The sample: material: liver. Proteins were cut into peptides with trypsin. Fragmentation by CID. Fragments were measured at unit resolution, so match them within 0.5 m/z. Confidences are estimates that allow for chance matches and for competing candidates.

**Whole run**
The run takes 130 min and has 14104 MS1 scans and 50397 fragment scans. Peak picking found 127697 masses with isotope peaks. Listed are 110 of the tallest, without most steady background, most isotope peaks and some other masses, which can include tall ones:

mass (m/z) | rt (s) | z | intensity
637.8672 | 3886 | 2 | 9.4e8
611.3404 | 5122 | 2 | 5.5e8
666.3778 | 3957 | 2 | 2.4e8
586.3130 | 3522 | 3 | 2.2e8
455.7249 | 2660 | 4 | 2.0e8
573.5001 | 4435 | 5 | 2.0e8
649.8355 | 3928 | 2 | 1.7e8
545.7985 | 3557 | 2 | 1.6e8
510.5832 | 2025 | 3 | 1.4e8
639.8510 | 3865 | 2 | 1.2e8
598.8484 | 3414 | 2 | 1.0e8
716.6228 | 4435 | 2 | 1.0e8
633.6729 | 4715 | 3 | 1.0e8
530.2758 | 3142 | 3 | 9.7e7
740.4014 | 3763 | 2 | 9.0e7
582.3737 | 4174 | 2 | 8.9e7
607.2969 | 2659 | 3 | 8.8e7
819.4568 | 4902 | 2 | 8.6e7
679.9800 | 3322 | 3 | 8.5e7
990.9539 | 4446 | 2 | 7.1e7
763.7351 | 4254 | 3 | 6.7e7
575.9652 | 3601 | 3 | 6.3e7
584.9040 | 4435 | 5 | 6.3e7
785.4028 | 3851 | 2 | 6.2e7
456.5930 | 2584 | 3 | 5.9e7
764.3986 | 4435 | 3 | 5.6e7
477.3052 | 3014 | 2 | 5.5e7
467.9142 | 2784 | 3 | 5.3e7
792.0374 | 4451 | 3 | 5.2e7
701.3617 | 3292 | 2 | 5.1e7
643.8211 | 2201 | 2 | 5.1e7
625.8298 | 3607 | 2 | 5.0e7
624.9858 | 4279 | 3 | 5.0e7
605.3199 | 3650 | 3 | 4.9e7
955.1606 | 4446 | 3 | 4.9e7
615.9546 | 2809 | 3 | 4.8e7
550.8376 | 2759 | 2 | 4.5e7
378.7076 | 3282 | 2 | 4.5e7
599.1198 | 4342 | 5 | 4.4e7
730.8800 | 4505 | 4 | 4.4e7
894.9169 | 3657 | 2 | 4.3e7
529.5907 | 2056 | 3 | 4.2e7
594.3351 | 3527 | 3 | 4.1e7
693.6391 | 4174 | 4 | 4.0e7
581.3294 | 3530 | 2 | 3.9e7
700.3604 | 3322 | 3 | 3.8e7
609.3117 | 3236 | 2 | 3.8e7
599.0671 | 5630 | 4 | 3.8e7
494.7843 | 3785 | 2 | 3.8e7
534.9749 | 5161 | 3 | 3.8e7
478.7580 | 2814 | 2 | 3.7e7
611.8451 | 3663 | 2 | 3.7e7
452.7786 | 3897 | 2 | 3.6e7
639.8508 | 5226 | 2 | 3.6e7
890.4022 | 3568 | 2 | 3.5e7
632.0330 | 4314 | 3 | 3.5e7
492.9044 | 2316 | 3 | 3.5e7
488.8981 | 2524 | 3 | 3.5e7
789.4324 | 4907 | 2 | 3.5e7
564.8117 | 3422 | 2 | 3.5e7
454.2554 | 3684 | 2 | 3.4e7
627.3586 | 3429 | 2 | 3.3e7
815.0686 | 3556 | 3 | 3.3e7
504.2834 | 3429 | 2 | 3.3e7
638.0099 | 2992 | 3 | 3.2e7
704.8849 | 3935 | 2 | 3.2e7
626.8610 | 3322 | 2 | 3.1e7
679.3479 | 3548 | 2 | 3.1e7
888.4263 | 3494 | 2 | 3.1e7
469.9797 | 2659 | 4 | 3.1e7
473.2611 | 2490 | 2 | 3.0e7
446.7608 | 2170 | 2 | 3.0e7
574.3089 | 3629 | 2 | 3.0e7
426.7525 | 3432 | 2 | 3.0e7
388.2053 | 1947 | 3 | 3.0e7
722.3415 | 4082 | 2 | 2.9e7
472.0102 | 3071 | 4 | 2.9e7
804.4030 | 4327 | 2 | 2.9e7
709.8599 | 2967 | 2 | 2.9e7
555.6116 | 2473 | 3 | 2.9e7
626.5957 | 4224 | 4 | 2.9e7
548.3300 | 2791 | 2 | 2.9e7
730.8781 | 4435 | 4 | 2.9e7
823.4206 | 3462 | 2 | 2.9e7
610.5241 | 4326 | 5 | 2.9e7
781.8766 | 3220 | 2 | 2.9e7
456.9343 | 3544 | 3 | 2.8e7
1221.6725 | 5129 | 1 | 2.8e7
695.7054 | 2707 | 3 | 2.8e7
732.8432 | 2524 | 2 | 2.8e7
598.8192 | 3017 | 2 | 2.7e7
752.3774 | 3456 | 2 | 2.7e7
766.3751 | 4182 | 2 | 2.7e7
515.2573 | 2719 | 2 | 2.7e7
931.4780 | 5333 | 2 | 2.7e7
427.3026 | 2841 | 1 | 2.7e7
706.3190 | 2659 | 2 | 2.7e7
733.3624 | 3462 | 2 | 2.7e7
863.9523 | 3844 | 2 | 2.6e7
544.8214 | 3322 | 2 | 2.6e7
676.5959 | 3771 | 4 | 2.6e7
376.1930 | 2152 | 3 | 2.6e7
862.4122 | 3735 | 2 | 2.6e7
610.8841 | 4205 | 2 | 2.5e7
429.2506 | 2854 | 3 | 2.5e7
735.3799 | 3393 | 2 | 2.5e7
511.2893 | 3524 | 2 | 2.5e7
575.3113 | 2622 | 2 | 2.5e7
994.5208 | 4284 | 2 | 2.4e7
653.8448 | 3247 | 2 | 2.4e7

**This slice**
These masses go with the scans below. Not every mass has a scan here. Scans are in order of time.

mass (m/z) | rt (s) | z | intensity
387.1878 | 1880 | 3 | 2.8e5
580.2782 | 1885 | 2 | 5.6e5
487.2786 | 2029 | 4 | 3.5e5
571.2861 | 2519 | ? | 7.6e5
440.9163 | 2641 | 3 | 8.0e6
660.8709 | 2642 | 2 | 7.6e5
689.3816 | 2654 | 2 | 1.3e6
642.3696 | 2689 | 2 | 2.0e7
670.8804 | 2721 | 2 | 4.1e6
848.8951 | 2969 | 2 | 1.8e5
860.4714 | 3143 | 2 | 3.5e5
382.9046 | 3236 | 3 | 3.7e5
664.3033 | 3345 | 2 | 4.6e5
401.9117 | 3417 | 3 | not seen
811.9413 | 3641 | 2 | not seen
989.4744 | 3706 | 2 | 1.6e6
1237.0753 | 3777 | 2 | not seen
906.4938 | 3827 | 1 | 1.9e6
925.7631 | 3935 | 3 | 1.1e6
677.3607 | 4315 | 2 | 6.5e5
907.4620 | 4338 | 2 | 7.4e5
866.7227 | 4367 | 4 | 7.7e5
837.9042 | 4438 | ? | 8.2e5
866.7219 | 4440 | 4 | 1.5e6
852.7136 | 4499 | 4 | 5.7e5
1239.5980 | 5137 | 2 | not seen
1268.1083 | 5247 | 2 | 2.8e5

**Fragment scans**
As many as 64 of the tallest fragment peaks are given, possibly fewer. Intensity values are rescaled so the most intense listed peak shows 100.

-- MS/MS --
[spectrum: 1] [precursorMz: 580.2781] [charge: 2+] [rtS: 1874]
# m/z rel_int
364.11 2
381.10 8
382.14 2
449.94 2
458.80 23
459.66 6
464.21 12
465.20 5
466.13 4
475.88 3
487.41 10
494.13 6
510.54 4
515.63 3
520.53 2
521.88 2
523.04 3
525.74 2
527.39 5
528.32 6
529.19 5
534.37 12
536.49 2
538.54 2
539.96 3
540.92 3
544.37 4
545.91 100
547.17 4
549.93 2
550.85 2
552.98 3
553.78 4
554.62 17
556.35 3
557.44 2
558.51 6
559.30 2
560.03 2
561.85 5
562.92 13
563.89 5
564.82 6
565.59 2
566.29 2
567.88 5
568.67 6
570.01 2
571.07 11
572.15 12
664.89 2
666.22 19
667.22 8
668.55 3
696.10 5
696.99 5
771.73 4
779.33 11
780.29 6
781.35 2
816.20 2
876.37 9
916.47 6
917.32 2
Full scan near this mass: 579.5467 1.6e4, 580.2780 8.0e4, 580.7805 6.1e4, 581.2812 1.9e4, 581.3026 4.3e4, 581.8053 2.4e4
What each peak is: y4 at 464.21; y6 at 666.22; y7 at 779.33; y8 at 916.47; y8^2+ at 458.80; b3 at 381.10; b4 at 494.13; p-18^2+ at 571.07; p-17^2+ at 572.15; b3 M+1 at 382.14; y4 M+1 at 465.20; y6 M+1 at 667.22; y7 M+1 at 780.29; y8 M+1 at 917.32
First choice: [+57.0215]-GEHLSDAFAR
ID confidence: 0.80
Alternatives: none found

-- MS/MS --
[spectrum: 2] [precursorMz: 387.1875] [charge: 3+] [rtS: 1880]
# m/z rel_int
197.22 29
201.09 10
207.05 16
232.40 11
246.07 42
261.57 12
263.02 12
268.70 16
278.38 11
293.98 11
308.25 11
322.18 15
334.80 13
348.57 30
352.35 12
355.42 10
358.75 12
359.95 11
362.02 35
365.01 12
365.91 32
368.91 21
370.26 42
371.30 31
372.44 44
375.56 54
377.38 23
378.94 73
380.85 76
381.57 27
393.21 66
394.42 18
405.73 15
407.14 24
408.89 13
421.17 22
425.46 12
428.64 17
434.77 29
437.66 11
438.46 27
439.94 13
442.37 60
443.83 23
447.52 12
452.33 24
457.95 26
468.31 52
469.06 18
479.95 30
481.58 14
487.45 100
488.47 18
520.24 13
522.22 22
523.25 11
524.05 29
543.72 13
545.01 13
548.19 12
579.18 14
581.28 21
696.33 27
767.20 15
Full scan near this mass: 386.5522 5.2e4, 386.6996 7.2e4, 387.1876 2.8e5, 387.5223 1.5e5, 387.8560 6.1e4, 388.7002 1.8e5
What each peak is: none made
First choice: not identified

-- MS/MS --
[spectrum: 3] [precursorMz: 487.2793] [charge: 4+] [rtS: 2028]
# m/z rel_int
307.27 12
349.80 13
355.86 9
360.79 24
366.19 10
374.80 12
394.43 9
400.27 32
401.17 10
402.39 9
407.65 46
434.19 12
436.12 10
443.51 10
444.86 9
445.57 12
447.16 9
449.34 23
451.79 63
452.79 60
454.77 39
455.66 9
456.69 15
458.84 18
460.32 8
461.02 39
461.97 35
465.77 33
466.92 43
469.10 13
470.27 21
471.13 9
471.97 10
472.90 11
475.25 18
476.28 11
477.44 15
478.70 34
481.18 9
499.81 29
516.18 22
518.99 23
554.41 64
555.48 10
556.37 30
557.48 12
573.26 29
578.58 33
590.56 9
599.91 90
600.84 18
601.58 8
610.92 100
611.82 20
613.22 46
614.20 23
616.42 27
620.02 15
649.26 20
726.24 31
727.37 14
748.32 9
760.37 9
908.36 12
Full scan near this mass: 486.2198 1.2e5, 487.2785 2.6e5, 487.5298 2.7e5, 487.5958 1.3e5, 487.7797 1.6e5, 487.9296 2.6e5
What each peak is: y4 at 516.18; y5 at 573.26; y8 at 908.36; y8^2+ at 454.77; y9^2+ at 518.99; y10^2+ at 554.41; y11^2+ at 610.92; y11^3+ at 407.65; b5 at 613.22; b5^2+ at 307.27; b6 at 726.24; b5 M+1 at 614.20; b6 M+1 at 727.37
First choice: [+57.0215]-LRDNGLLAKPTHGDIIR
ID confidence: 0.55
Alternatives: LRD[+57.0215]NGLLAKPTHGDIIR, probability 0.20
Same sequence; the site is what is uncertain.

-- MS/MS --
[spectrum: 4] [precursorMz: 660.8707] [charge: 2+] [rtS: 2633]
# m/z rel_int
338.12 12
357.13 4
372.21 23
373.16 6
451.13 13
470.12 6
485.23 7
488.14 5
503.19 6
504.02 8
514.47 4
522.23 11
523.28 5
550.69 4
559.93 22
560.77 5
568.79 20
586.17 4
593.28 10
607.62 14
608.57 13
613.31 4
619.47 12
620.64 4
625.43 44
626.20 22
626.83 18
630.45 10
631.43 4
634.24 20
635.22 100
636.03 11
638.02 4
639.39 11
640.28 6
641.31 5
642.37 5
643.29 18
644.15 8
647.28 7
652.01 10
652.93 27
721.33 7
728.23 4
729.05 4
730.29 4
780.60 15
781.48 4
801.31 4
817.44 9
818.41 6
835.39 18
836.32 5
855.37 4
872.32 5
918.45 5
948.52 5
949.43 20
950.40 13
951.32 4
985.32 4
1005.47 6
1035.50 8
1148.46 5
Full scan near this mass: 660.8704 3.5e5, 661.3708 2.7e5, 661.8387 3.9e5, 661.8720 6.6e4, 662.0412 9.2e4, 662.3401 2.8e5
What each peak is: y3 at 372.21; y4 at 485.23; y5 at 613.31; y7 at 817.44; y8 at 918.45; y9 at 1005.47; y10^2+ at 559.93; y11^2+ at 625.43; b9 at 949.43; p-18^2+ at 652.01; y3 M+1 at 373.16; b9 M+1 at 950.40
First choice: AMLSTGFKIPQK
ID confidence: 0.99
Alternatives: none found

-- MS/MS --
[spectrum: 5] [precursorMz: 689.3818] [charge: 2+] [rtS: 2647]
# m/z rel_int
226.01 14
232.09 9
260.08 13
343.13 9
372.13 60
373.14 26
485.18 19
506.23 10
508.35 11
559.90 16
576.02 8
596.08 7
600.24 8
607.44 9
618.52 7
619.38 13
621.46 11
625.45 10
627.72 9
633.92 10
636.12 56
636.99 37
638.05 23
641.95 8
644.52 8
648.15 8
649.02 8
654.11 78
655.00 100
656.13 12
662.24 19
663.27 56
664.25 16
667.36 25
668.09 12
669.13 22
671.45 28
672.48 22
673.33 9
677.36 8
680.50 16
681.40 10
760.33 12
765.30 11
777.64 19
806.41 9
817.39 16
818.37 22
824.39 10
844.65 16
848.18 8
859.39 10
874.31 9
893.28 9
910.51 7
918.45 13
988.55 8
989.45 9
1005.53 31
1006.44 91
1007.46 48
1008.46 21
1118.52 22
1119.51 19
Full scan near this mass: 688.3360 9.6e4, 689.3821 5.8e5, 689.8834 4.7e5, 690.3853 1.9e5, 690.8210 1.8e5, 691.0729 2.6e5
Relative to scan 4, the neutral mass is about 57.02 Da heavier. Shared peaks include scan 4's y3, y4, y7, y8, y9, y10^2+ and y11^2+. Shifted by that mass: that scan's b9 to 1006.44.
What each peak is: y3 at 372.13; y4 at 485.18; y6 at 760.33; y7 at 817.39; y8 at 918.45; y9 at 1005.53; y10 at 1118.52; y10^2+ at 559.90; y11^2+ at 625.45; b2 at 260.08; b3 at 373.14; b7 at 765.30; b8 at 893.28; b9 at 1006.44; b6-18 at 600.24; b9-17 at 989.45; a2 at 232.09; p-18^2+ at 680.50; b9 M+1 at 1007.46; y10 M+1 at 1119.51
First choice: [+57.0215]-AMLSTGFKIPQK
ID confidence: 0.55
Alternatives: AM[+57.0215]LSTGFKIPQK, probability 0.15
Same sequence; the site is what is uncertain.

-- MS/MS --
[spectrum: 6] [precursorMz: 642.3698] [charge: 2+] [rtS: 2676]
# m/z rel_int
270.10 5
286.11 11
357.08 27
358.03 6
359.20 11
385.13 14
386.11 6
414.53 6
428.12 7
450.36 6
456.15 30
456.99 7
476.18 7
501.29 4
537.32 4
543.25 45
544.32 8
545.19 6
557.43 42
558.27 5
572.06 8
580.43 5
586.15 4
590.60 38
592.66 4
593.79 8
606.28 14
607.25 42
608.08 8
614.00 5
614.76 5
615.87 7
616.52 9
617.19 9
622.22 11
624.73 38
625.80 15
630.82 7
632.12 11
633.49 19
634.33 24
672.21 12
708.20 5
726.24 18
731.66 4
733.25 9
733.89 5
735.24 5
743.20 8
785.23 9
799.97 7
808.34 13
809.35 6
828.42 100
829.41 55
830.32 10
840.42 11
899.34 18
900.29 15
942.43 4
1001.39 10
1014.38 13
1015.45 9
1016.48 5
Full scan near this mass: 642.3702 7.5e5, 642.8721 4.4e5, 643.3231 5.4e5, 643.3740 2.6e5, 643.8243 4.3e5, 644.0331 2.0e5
What each peak is: y3 at 359.20; y8 at 828.42; y9 at 899.34; y9^2+ at 450.36; y10 at 1014.38; y11^2+ at 557.43; b4 at 385.13; b5 at 456.15; b9-18 at 808.34; a4 at 357.08; a5 at 428.12; p-18^2+ at 633.49; b5 M+1 at 456.99; b9-18 M+1 at 809.35; y8 M+1 at 829.41; y10 M+1 at 1015.45
First choice: VAVDAPVSSVALR
ID confidence: 0.99
Alternatives: none found

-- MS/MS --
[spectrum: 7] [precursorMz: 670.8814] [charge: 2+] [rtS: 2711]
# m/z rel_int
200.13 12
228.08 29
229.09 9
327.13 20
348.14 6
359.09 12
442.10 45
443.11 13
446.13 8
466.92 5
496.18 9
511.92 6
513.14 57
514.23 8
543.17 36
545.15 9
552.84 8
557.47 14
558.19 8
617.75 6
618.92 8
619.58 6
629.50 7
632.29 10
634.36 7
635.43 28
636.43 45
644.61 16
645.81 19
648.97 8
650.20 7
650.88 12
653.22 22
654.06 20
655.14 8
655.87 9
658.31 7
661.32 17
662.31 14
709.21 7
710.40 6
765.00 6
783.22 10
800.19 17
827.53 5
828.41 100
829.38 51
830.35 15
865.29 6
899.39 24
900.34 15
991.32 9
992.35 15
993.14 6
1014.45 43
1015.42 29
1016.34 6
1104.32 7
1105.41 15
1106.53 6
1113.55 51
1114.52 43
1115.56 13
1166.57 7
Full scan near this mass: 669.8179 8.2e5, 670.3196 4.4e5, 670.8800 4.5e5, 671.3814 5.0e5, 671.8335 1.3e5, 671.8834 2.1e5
Against scan 6, this peptide measures about 57.02 Da heavier. The peaks in common include scan 6's y3, y8, y9, y10 and y11^2+. Moved by the same mass: scan 6's b4 to 442.10, b5 to 513.14.
What each peak is: y3 at 359.09; y5 at 545.15; y6 at 632.29; y8 at 828.41; y9 at 899.39; y10 at 1014.45; y11 at 1113.55; y11^2+ at 557.47; b2 at 228.08; b3 at 327.13; b4 at 442.10; b5 at 513.14; b7 at 709.21; b5-17 at 496.18; b9-18 at 865.29; a2 at 200.13; b4 M+1 at 443.11; b5 M+1 at 514.23; y8 M+1 at 829.38; y9 M+1 at 900.34; y10 M+1 at 1015.42; y11 M+1 at 1114.52
First choice: [+57.0215]-VAVDAPVSSVALR
ID confidence: 0.65
Alternatives: none found

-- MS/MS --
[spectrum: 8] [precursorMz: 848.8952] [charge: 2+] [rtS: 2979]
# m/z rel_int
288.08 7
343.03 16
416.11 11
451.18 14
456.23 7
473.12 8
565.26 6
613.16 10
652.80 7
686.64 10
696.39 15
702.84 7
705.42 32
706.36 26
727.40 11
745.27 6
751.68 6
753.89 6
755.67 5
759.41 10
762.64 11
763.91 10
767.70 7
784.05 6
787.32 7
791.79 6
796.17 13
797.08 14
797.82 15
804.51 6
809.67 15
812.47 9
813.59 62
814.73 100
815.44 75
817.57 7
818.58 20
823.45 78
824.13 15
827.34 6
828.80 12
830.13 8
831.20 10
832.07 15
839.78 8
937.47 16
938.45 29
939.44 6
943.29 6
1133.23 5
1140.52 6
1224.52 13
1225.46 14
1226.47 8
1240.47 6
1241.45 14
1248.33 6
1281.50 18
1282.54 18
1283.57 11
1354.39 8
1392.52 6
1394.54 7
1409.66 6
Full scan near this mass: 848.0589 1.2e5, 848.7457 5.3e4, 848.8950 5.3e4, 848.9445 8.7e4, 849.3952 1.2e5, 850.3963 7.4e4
What each peak is: y3 at 451.18; y5 at 727.40; y7 at 943.29; y10 at 1224.52; y11 at 1281.50; y12 at 1409.66; y12^2+ at 705.42; b2 at 288.08; b3 at 416.11; b4 at 473.12; b10 at 1133.23; y12-17 at 1392.52; y12-18^2+ at 696.39; b4-17 at 456.23; b8-18 at 823.45; p-18^2+ at 839.78; y11 M+1 at 1282.54
First choice: [+57.0215]-TEQGPPSSEYIFER
ID confidence: 0.60
Alternatives: TE[+57.0215]QGPPSSEYIFER, probability 0.10
Same sequence; the site is what is uncertain.

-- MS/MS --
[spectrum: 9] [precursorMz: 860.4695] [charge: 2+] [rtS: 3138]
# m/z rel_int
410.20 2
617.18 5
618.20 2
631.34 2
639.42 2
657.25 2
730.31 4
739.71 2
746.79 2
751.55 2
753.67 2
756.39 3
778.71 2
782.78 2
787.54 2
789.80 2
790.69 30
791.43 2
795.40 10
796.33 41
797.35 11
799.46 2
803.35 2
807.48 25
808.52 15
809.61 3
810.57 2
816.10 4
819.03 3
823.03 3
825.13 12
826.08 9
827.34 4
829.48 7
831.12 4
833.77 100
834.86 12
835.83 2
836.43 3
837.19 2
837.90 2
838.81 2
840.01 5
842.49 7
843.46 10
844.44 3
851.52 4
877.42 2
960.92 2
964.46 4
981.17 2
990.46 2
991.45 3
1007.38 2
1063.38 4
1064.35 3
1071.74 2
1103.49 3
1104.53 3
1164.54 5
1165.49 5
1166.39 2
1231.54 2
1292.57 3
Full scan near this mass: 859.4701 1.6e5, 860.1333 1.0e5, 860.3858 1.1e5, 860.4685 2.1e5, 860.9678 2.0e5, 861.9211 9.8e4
What each peak is: y6 at 617.18; y7 at 730.31; y8 at 843.46; y11 at 1164.54; y12 at 1292.57; y15^2+ at 796.33; b6 at 657.25; b8 at 877.42; b9 at 990.46; b10 at 1103.49; b11 at 1231.54; b4-18 at 410.20; y6 M+1 at 618.20; y8 M+1 at 844.44; b10 M+1 at 1104.53
First choice: [+57.0215]-AVSIQTGYLIQSTGPK
ID confidence: 0.90
Alternatives: none found

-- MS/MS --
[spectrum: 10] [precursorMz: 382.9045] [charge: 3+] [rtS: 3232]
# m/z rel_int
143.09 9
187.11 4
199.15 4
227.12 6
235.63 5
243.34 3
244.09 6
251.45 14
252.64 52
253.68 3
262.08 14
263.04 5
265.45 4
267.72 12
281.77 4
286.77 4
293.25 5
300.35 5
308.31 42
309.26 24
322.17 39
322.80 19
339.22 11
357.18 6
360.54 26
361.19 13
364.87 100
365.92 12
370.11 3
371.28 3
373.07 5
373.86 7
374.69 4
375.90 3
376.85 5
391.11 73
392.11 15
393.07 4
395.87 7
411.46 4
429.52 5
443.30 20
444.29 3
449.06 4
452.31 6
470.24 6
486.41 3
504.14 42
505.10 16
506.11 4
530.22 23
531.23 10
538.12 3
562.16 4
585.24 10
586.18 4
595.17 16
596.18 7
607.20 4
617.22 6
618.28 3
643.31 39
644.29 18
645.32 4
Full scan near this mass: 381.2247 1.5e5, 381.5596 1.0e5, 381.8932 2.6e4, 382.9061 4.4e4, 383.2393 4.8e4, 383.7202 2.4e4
What each peak is: y2 at 262.08; y3 at 391.11; y4 at 504.14; y4^2+ at 252.64; y5 at 617.22; b4 at 530.22; b5 at 643.31; b5^2+ at 322.17; b7^2+ at 443.30; y3-18 at 373.07; y3 M+1 at 392.11; y4 M+1 at 505.10; b4 M+1 at 531.23; y5 M+1 at 618.28; b5 M+1 at 644.29
First choice: FRLILIESR
ID confidence: 0.99
Alternatives: none found

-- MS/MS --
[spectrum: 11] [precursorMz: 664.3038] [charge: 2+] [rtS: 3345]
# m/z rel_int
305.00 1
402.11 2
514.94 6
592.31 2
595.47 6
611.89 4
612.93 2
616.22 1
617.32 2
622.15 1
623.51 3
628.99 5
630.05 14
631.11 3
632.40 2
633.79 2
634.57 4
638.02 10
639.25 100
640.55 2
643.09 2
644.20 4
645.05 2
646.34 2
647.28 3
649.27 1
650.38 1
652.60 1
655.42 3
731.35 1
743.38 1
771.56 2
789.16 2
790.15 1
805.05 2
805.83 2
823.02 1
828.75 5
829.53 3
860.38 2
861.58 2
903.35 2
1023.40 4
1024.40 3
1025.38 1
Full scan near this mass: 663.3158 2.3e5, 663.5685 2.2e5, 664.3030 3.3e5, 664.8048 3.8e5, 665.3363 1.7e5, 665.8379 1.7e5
What each peak is: y7 at 860.38; y8 at 1023.40; y9^2+ at 592.31; p-18^2+ at 655.42; y7 M+1 at 861.58; y8 M+1 at 1024.40
First choice: [+57.0215]-SC[+57.0215]YEDGWLIK
ID confidence: 0.35
Alternatives: none found

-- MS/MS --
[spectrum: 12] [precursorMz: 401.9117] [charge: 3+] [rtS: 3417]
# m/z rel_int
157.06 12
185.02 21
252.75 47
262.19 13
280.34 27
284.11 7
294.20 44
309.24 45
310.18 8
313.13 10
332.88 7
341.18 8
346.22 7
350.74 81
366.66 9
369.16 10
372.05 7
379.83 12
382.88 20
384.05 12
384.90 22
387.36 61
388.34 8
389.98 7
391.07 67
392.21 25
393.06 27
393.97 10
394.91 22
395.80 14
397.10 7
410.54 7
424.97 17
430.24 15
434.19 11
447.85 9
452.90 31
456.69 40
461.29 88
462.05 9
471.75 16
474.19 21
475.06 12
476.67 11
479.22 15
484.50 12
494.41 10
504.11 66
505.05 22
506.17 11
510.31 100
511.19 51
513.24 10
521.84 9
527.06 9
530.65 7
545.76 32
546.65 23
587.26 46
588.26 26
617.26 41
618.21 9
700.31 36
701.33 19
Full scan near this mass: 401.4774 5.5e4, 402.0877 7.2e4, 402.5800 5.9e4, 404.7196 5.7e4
Compared with scan 10, the neutral mass is about 57.02 Da heavier. Recurring here: that scan's y2, y3, y4, y4^2+ and y5. Moved by the same mass, divided by the ion's charge: that scan's b4 to 587.26, b5 to 700.31, b5^2+ to 350.74, b7^2+ to 471.75.
What each peak is: y2 at 262.19; y3 at 391.07; y4 at 504.11; y4^2+ at 252.75; y5 at 617.26; y5^2+ at 309.24; b3 at 474.19; b4 at 587.26; b4^2+ at 294.20; b5 at 700.31; b5^2+ at 350.74; b7^2+ at 471.75; y1-18 at 157.06; y3 M+1 at 392.21; y4 M+1 at 505.05; y5 M+1 at 618.21; b5 M+1 at 701.33
First choice: [+57.0215]-FRLILIESR
ID confidence: 0.60
Alternatives: none found

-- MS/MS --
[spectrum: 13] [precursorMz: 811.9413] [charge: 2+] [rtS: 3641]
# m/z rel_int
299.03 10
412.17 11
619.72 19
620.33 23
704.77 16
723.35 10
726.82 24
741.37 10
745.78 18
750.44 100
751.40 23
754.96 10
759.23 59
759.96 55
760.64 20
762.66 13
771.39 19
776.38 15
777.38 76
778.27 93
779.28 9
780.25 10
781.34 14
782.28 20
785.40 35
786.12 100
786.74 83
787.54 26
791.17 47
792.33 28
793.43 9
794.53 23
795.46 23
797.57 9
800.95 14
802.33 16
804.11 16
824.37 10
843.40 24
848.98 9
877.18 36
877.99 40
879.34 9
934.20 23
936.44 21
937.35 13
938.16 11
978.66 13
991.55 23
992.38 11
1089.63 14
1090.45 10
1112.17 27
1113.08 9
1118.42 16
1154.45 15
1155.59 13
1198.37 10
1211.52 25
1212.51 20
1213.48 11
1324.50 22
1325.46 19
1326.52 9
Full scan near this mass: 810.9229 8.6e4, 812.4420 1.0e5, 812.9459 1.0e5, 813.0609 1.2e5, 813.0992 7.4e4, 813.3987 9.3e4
What each peak is: none made
First choice: none found

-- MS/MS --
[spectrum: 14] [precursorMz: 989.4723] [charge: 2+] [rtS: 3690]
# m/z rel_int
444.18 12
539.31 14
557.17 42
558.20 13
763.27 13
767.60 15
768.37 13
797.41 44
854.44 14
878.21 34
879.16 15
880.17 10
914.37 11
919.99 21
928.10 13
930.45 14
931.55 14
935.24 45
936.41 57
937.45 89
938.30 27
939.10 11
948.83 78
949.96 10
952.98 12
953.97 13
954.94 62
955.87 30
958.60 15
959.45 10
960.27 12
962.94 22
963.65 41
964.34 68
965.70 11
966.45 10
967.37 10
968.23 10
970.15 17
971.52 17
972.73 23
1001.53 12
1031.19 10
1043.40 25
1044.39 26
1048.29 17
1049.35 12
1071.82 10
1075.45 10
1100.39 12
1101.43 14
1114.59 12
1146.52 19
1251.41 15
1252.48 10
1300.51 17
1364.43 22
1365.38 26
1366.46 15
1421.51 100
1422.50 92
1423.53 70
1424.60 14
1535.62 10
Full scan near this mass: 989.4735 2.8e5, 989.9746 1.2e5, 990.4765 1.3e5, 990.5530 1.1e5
What each peak is: y7 at 935.24; y8 at 1048.29; y11 at 1421.51; y16^2+ at 953.97; b5 at 444.18; b6 at 557.17; b9 at 930.45; b10 at 1043.40; b6-18 at 539.31; b6 M+1 at 558.20; y8 M+1 at 1049.35; y11 M+1 at 1422.50
First choice: AGDTVIPLYIPQC[+57.0215]GE[+57.0215]C[+57.0215]K
ID confidence: 0.35
Alternatives: none found

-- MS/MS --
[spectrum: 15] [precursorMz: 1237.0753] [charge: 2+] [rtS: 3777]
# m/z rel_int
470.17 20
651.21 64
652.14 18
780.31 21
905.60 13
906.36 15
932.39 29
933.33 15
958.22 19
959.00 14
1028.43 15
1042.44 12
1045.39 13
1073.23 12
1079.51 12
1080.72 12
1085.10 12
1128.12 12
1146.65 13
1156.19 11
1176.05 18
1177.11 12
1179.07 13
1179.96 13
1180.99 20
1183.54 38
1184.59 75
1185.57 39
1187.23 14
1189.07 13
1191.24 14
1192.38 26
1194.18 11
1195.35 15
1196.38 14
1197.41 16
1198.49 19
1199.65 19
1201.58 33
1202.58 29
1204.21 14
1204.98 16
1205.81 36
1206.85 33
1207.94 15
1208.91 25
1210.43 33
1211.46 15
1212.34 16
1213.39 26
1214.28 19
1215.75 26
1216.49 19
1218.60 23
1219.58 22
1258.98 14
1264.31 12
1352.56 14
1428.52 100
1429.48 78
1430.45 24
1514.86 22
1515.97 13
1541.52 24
What each peak is: y5 at 651.21; y6 at 780.31; y8 at 1042.44; y11 at 1428.52; y12 at 1541.52; y19^2+ at 1179.96; b8 at 932.39; b9 at 1045.39; b9-17 at 1028.43; y5 M+1 at 652.14; b8 M+1 at 933.33; y11 M+1 at 1429.48
First choice: [+57.0215]-GAQEVFNELPC[+57.0215]EYVEPHELR
ID confidence: 0.30
Alternatives: none found

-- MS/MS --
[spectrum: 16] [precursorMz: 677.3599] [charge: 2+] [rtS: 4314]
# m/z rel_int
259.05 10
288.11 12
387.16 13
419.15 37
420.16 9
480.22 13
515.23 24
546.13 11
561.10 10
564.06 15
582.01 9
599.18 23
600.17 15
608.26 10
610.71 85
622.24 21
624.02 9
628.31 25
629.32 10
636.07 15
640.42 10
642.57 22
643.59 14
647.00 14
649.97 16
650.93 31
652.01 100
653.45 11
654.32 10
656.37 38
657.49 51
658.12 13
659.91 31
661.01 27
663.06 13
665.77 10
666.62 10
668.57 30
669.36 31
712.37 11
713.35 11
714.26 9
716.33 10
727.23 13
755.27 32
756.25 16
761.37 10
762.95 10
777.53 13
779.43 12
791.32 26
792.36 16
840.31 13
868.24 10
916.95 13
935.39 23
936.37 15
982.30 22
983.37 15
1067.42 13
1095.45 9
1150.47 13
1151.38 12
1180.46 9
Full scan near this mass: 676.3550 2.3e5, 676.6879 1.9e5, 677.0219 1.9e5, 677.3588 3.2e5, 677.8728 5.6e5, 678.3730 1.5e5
What each peak is: y4 at 480.22; y5 at 608.26; y6 at 755.27; y7 at 868.24; y8 at 982.30; y9 at 1095.45; b2 at 259.05; b5 at 599.18; b9 at 1150.47; p-18^2+ at 668.57; y6 M+1 at 756.25; y8 M+1 at 983.37
First choice: [+57.0215]-SNLNIFQYIGK
ID confidence: 0.35
Alternatives: none found

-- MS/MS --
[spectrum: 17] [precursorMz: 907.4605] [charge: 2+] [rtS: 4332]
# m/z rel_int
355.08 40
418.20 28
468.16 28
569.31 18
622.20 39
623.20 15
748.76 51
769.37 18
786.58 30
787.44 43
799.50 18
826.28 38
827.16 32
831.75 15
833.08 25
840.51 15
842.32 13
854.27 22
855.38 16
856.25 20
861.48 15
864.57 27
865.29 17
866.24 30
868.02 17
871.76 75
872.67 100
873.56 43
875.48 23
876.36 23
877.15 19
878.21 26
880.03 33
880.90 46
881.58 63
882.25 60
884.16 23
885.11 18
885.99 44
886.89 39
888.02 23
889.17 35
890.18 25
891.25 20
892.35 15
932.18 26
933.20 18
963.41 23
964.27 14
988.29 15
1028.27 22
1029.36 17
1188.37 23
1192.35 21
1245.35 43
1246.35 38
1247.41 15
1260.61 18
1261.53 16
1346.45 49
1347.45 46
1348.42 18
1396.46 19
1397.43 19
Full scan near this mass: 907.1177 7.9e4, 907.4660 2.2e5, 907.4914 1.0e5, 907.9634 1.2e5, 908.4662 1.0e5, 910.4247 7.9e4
What each peak is: y4 at 418.20; y6 at 622.20; y7 at 769.37; y8 at 826.28; y10 at 1028.27; y11 at 1188.37; y12 at 1245.35; y13 at 1346.45; b3 at 355.08; b4 at 468.16; b5 at 569.31; b9 at 988.29; b11 at 1192.35; b13 at 1396.46; y10 M+1 at 1029.36; y12 M+1 at 1246.35; y13 M+1 at 1347.45; b13 M+1 at 1397.43
First choice: [+57.0215]-AILITGC[+57.0215]DSGFGFSLAK
ID confidence: 0.60
Alternatives: none found

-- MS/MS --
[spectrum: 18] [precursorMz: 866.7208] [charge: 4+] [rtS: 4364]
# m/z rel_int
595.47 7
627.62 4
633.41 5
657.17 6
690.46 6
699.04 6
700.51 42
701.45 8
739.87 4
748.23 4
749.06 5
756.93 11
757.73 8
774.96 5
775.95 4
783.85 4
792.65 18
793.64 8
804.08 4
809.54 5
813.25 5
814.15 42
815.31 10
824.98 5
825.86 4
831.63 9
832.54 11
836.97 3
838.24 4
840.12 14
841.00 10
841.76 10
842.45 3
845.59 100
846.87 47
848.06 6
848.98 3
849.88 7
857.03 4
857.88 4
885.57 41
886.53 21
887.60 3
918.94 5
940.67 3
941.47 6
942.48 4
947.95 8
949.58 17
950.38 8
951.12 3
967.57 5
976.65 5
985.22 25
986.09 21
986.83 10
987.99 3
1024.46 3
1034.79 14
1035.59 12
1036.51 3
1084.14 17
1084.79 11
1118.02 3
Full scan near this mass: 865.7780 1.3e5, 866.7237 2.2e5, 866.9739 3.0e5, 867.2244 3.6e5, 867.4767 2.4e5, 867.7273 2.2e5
What each peak is: y13^2+ at 700.51; y14^2+ at 756.93; y15^2+ at 792.65; y17^2+ at 885.57; y18^2+ at 949.58; y19^2+ at 985.22; y20^2+ at 1034.79; y31^3+ at 1084.14
First choice: LTFFNSTLNTSGLVAQGEALPIPGAH[+57.0215]RPGLVTK
ID confidence: 0.60
Alternatives: none found

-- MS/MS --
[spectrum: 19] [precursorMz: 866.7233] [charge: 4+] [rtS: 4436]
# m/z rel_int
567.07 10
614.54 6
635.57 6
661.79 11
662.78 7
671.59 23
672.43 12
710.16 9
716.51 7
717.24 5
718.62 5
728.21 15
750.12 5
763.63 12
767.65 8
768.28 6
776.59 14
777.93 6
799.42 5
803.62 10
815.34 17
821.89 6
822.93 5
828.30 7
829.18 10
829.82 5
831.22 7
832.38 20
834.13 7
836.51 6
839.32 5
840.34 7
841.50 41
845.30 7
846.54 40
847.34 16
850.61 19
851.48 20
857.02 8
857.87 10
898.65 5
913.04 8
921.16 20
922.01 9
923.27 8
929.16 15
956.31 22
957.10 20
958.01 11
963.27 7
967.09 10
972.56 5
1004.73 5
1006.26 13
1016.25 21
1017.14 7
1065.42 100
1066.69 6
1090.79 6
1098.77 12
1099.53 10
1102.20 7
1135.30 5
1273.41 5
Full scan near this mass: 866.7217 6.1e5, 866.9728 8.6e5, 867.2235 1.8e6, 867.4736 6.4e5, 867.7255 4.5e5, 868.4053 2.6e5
What each peak is: y11^2+ at 567.07; y17^2+ at 857.02; y18^2+ at 921.16; y20^2+ at 1006.26; y28^3+ at 929.16; y29^3+ at 967.09; y30^3+ at 1016.25; y32^3+ at 1098.77; b7-17 at 851.48
First choice: [+57.0215]-LTFFNSTLNTSGLVAQGEALPIPGAHRPGLVTK
ID confidence: 0.50
Alternatives: none found

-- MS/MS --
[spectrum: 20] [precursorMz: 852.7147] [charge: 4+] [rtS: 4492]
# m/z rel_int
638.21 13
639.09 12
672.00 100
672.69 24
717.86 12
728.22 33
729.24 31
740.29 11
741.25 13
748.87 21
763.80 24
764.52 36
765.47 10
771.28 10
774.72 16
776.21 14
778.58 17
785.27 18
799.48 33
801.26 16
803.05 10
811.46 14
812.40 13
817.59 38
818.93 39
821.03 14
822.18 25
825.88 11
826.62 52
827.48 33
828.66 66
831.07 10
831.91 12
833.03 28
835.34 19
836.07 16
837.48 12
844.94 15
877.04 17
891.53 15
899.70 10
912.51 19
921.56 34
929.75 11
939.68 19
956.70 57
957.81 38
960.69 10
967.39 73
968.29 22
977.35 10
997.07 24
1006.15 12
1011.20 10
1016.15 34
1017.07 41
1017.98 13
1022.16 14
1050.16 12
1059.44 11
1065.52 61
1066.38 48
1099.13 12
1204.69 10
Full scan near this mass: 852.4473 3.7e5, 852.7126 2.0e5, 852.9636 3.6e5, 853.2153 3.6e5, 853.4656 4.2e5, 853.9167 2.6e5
What each peak is: y13^2+ at 672.00; y19^2+ at 956.70; y20^2+ at 1006.15; y29^3+ at 967.39; y31^3+ at 1065.52; b17^2+ at 877.04; y16^2+ or y25^3+ at 828.66
First choice: LTFFN[+0.9840]STLNTSGLVAQGEALPIPGAHRPGLVTK
ID confidence: 0.40
Alternatives: LTFFNSTLN[+0.9840]TSGLVAQGEALPIPGAHRPGLVTK, probability 0.35; LTFFNSTLNTSGLVAQ[+0.9840]GEALPIPGAHRPGLVTK, probability 0.10
Same sequence; the site is what is uncertain.

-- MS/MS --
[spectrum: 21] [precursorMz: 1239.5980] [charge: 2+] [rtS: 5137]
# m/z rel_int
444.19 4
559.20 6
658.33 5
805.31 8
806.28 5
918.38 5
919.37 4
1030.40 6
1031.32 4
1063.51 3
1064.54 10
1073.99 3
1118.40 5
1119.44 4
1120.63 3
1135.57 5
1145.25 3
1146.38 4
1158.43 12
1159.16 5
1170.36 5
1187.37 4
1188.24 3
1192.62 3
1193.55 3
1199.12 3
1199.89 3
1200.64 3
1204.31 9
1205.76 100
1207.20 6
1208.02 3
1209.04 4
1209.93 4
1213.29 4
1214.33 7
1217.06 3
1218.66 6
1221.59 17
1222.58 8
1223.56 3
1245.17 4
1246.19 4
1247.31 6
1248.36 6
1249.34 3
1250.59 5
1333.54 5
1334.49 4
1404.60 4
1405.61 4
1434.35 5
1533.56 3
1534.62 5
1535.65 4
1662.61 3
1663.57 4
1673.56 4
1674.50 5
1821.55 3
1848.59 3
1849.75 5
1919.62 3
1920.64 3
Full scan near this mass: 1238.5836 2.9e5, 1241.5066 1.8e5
What each peak is: y4 at 444.19; y5 at 559.20; y6 at 658.33; y7 at 805.31; y8 at 918.38; y10 at 1118.40; y12 at 1333.54; y13 at 1404.60; b10 at 1145.25; b15 at 1673.56; b17 at 1919.62; b11-18 at 1214.33; a11 at 1204.31; y7 M+1 at 806.28; y10 M+1 at 1119.44; y12 M+1 at 1334.49; b17 M+1 at 1920.64
First choice: C[+57.0215]GESPVWEEASQSLLFVDIPSK
ID confidence: 0.99
Alternatives: none found

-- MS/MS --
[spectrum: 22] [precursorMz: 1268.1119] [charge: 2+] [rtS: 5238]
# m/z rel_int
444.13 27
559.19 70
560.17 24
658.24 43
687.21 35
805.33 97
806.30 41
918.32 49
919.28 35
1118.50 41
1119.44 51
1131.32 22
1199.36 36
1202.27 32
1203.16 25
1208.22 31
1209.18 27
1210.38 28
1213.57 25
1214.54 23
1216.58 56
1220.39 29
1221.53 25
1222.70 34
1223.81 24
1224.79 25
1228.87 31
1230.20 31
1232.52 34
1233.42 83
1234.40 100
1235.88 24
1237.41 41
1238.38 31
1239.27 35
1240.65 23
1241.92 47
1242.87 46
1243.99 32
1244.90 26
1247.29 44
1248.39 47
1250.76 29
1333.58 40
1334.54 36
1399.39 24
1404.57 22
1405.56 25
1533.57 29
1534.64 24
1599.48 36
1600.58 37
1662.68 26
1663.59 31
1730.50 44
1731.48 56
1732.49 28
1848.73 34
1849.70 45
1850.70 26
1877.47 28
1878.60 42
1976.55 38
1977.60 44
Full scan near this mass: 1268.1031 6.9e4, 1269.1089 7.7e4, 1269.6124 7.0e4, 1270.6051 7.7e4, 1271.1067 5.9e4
Against scan 21, the neutral mass is about 57.03 Da heavier. Shared peaks include scan 21's y4, y5, y6, y7, y8, y10, y12 and y13. Moved by the same mass: that scan's b10 to 1202.27, b15 to 1730.50.
What each peak is: y4 at 444.13; y5 at 559.19; y6 at 658.24; y7 at 805.33; y8 at 918.32; y10 at 1118.50; y12 at 1333.58; y13 at 1404.57; y14 at 1533.57; y15 at 1662.68; y16 at 1848.73; b6 at 687.21; b9 at 1131.32; b10 at 1202.27; b15 at 1730.50; b12-18 at 1399.39; y5 M+1 at 560.17; y7 M+1 at 806.30; y8 M+1 at 919.28; b10 M+1 at 1203.16; y12 M+1 at 1334.54; y14 M+1 at 1534.64; y15 M+1 at 1663.59; b15 M+1 at 1731.48
First choice: [+57.0215]-C[+57.0215]GESPVWEEASQSLLFVDIPSK
ID confidence: 0.65
Alternatives: none found

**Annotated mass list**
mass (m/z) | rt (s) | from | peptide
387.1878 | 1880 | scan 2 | unknown
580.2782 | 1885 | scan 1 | [+57.0215]-GEHLSDAFAR (uncertain)
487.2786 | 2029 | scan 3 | [+57.0215]-LRDNGLLAKPTHGDIIR (uncertain)
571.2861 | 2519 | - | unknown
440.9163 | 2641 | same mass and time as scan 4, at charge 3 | AMLSTGFKIPQK
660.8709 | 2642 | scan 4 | AMLSTGFKIPQK
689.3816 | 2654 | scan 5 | [+57.0215]-AMLSTGFKIPQK (uncertain)
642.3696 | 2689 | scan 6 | VAVDAPVSSVALR
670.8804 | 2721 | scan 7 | [+57.0215]-VAVDAPVSSVALR (uncertain)
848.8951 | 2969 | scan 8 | [+57.0215]-TEQGPPSSEYIFER (uncertain)
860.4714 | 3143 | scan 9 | [+57.0215]-AVSIQTGYLIQSTGPK
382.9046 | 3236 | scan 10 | FRLILIESR
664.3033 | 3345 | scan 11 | [+57.0215]-SC[+57.0215]YEDGWLIK (only a guess)
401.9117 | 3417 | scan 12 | [+57.0215]-FRLILIESR (uncertain)
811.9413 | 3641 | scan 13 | unknown
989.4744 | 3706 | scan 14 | AGDTVIPLYIPQC[+57.0215]GE[+57.0215]C[+57.0215]K (only a guess)
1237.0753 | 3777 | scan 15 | [+57.0215]-GAQEVFNELPC[+57.0215]EYVEPHELR (only a guess)
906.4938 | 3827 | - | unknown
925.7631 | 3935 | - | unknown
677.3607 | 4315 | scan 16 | [+57.0215]-SNLNIFQYIGK (only a guess)
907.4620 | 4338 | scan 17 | [+57.0215]-AILITGC[+57.0215]DSGFGFSLAK (uncertain)
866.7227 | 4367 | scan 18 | LTFFNSTLNTSGLVAQGEALPIPGAH[+57.0215]RPGLVTK (uncertain)
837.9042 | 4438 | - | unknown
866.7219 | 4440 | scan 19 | [+57.0215]-LTFFNSTLNTSGLVAQGEALPIPGAHRPGLVTK (uncertain)
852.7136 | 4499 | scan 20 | LTFFN[+0.9840]STLNTSGLVAQGEALPIPGAHRPGLVTK (site uncertain)
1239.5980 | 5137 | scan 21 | C[+57.0215]GESPVWEEASQSLLFVDIPSK
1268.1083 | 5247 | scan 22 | [+57.0215]-C[+57.0215]GESPVWEEASQSLLFVDIPSK (uncertain)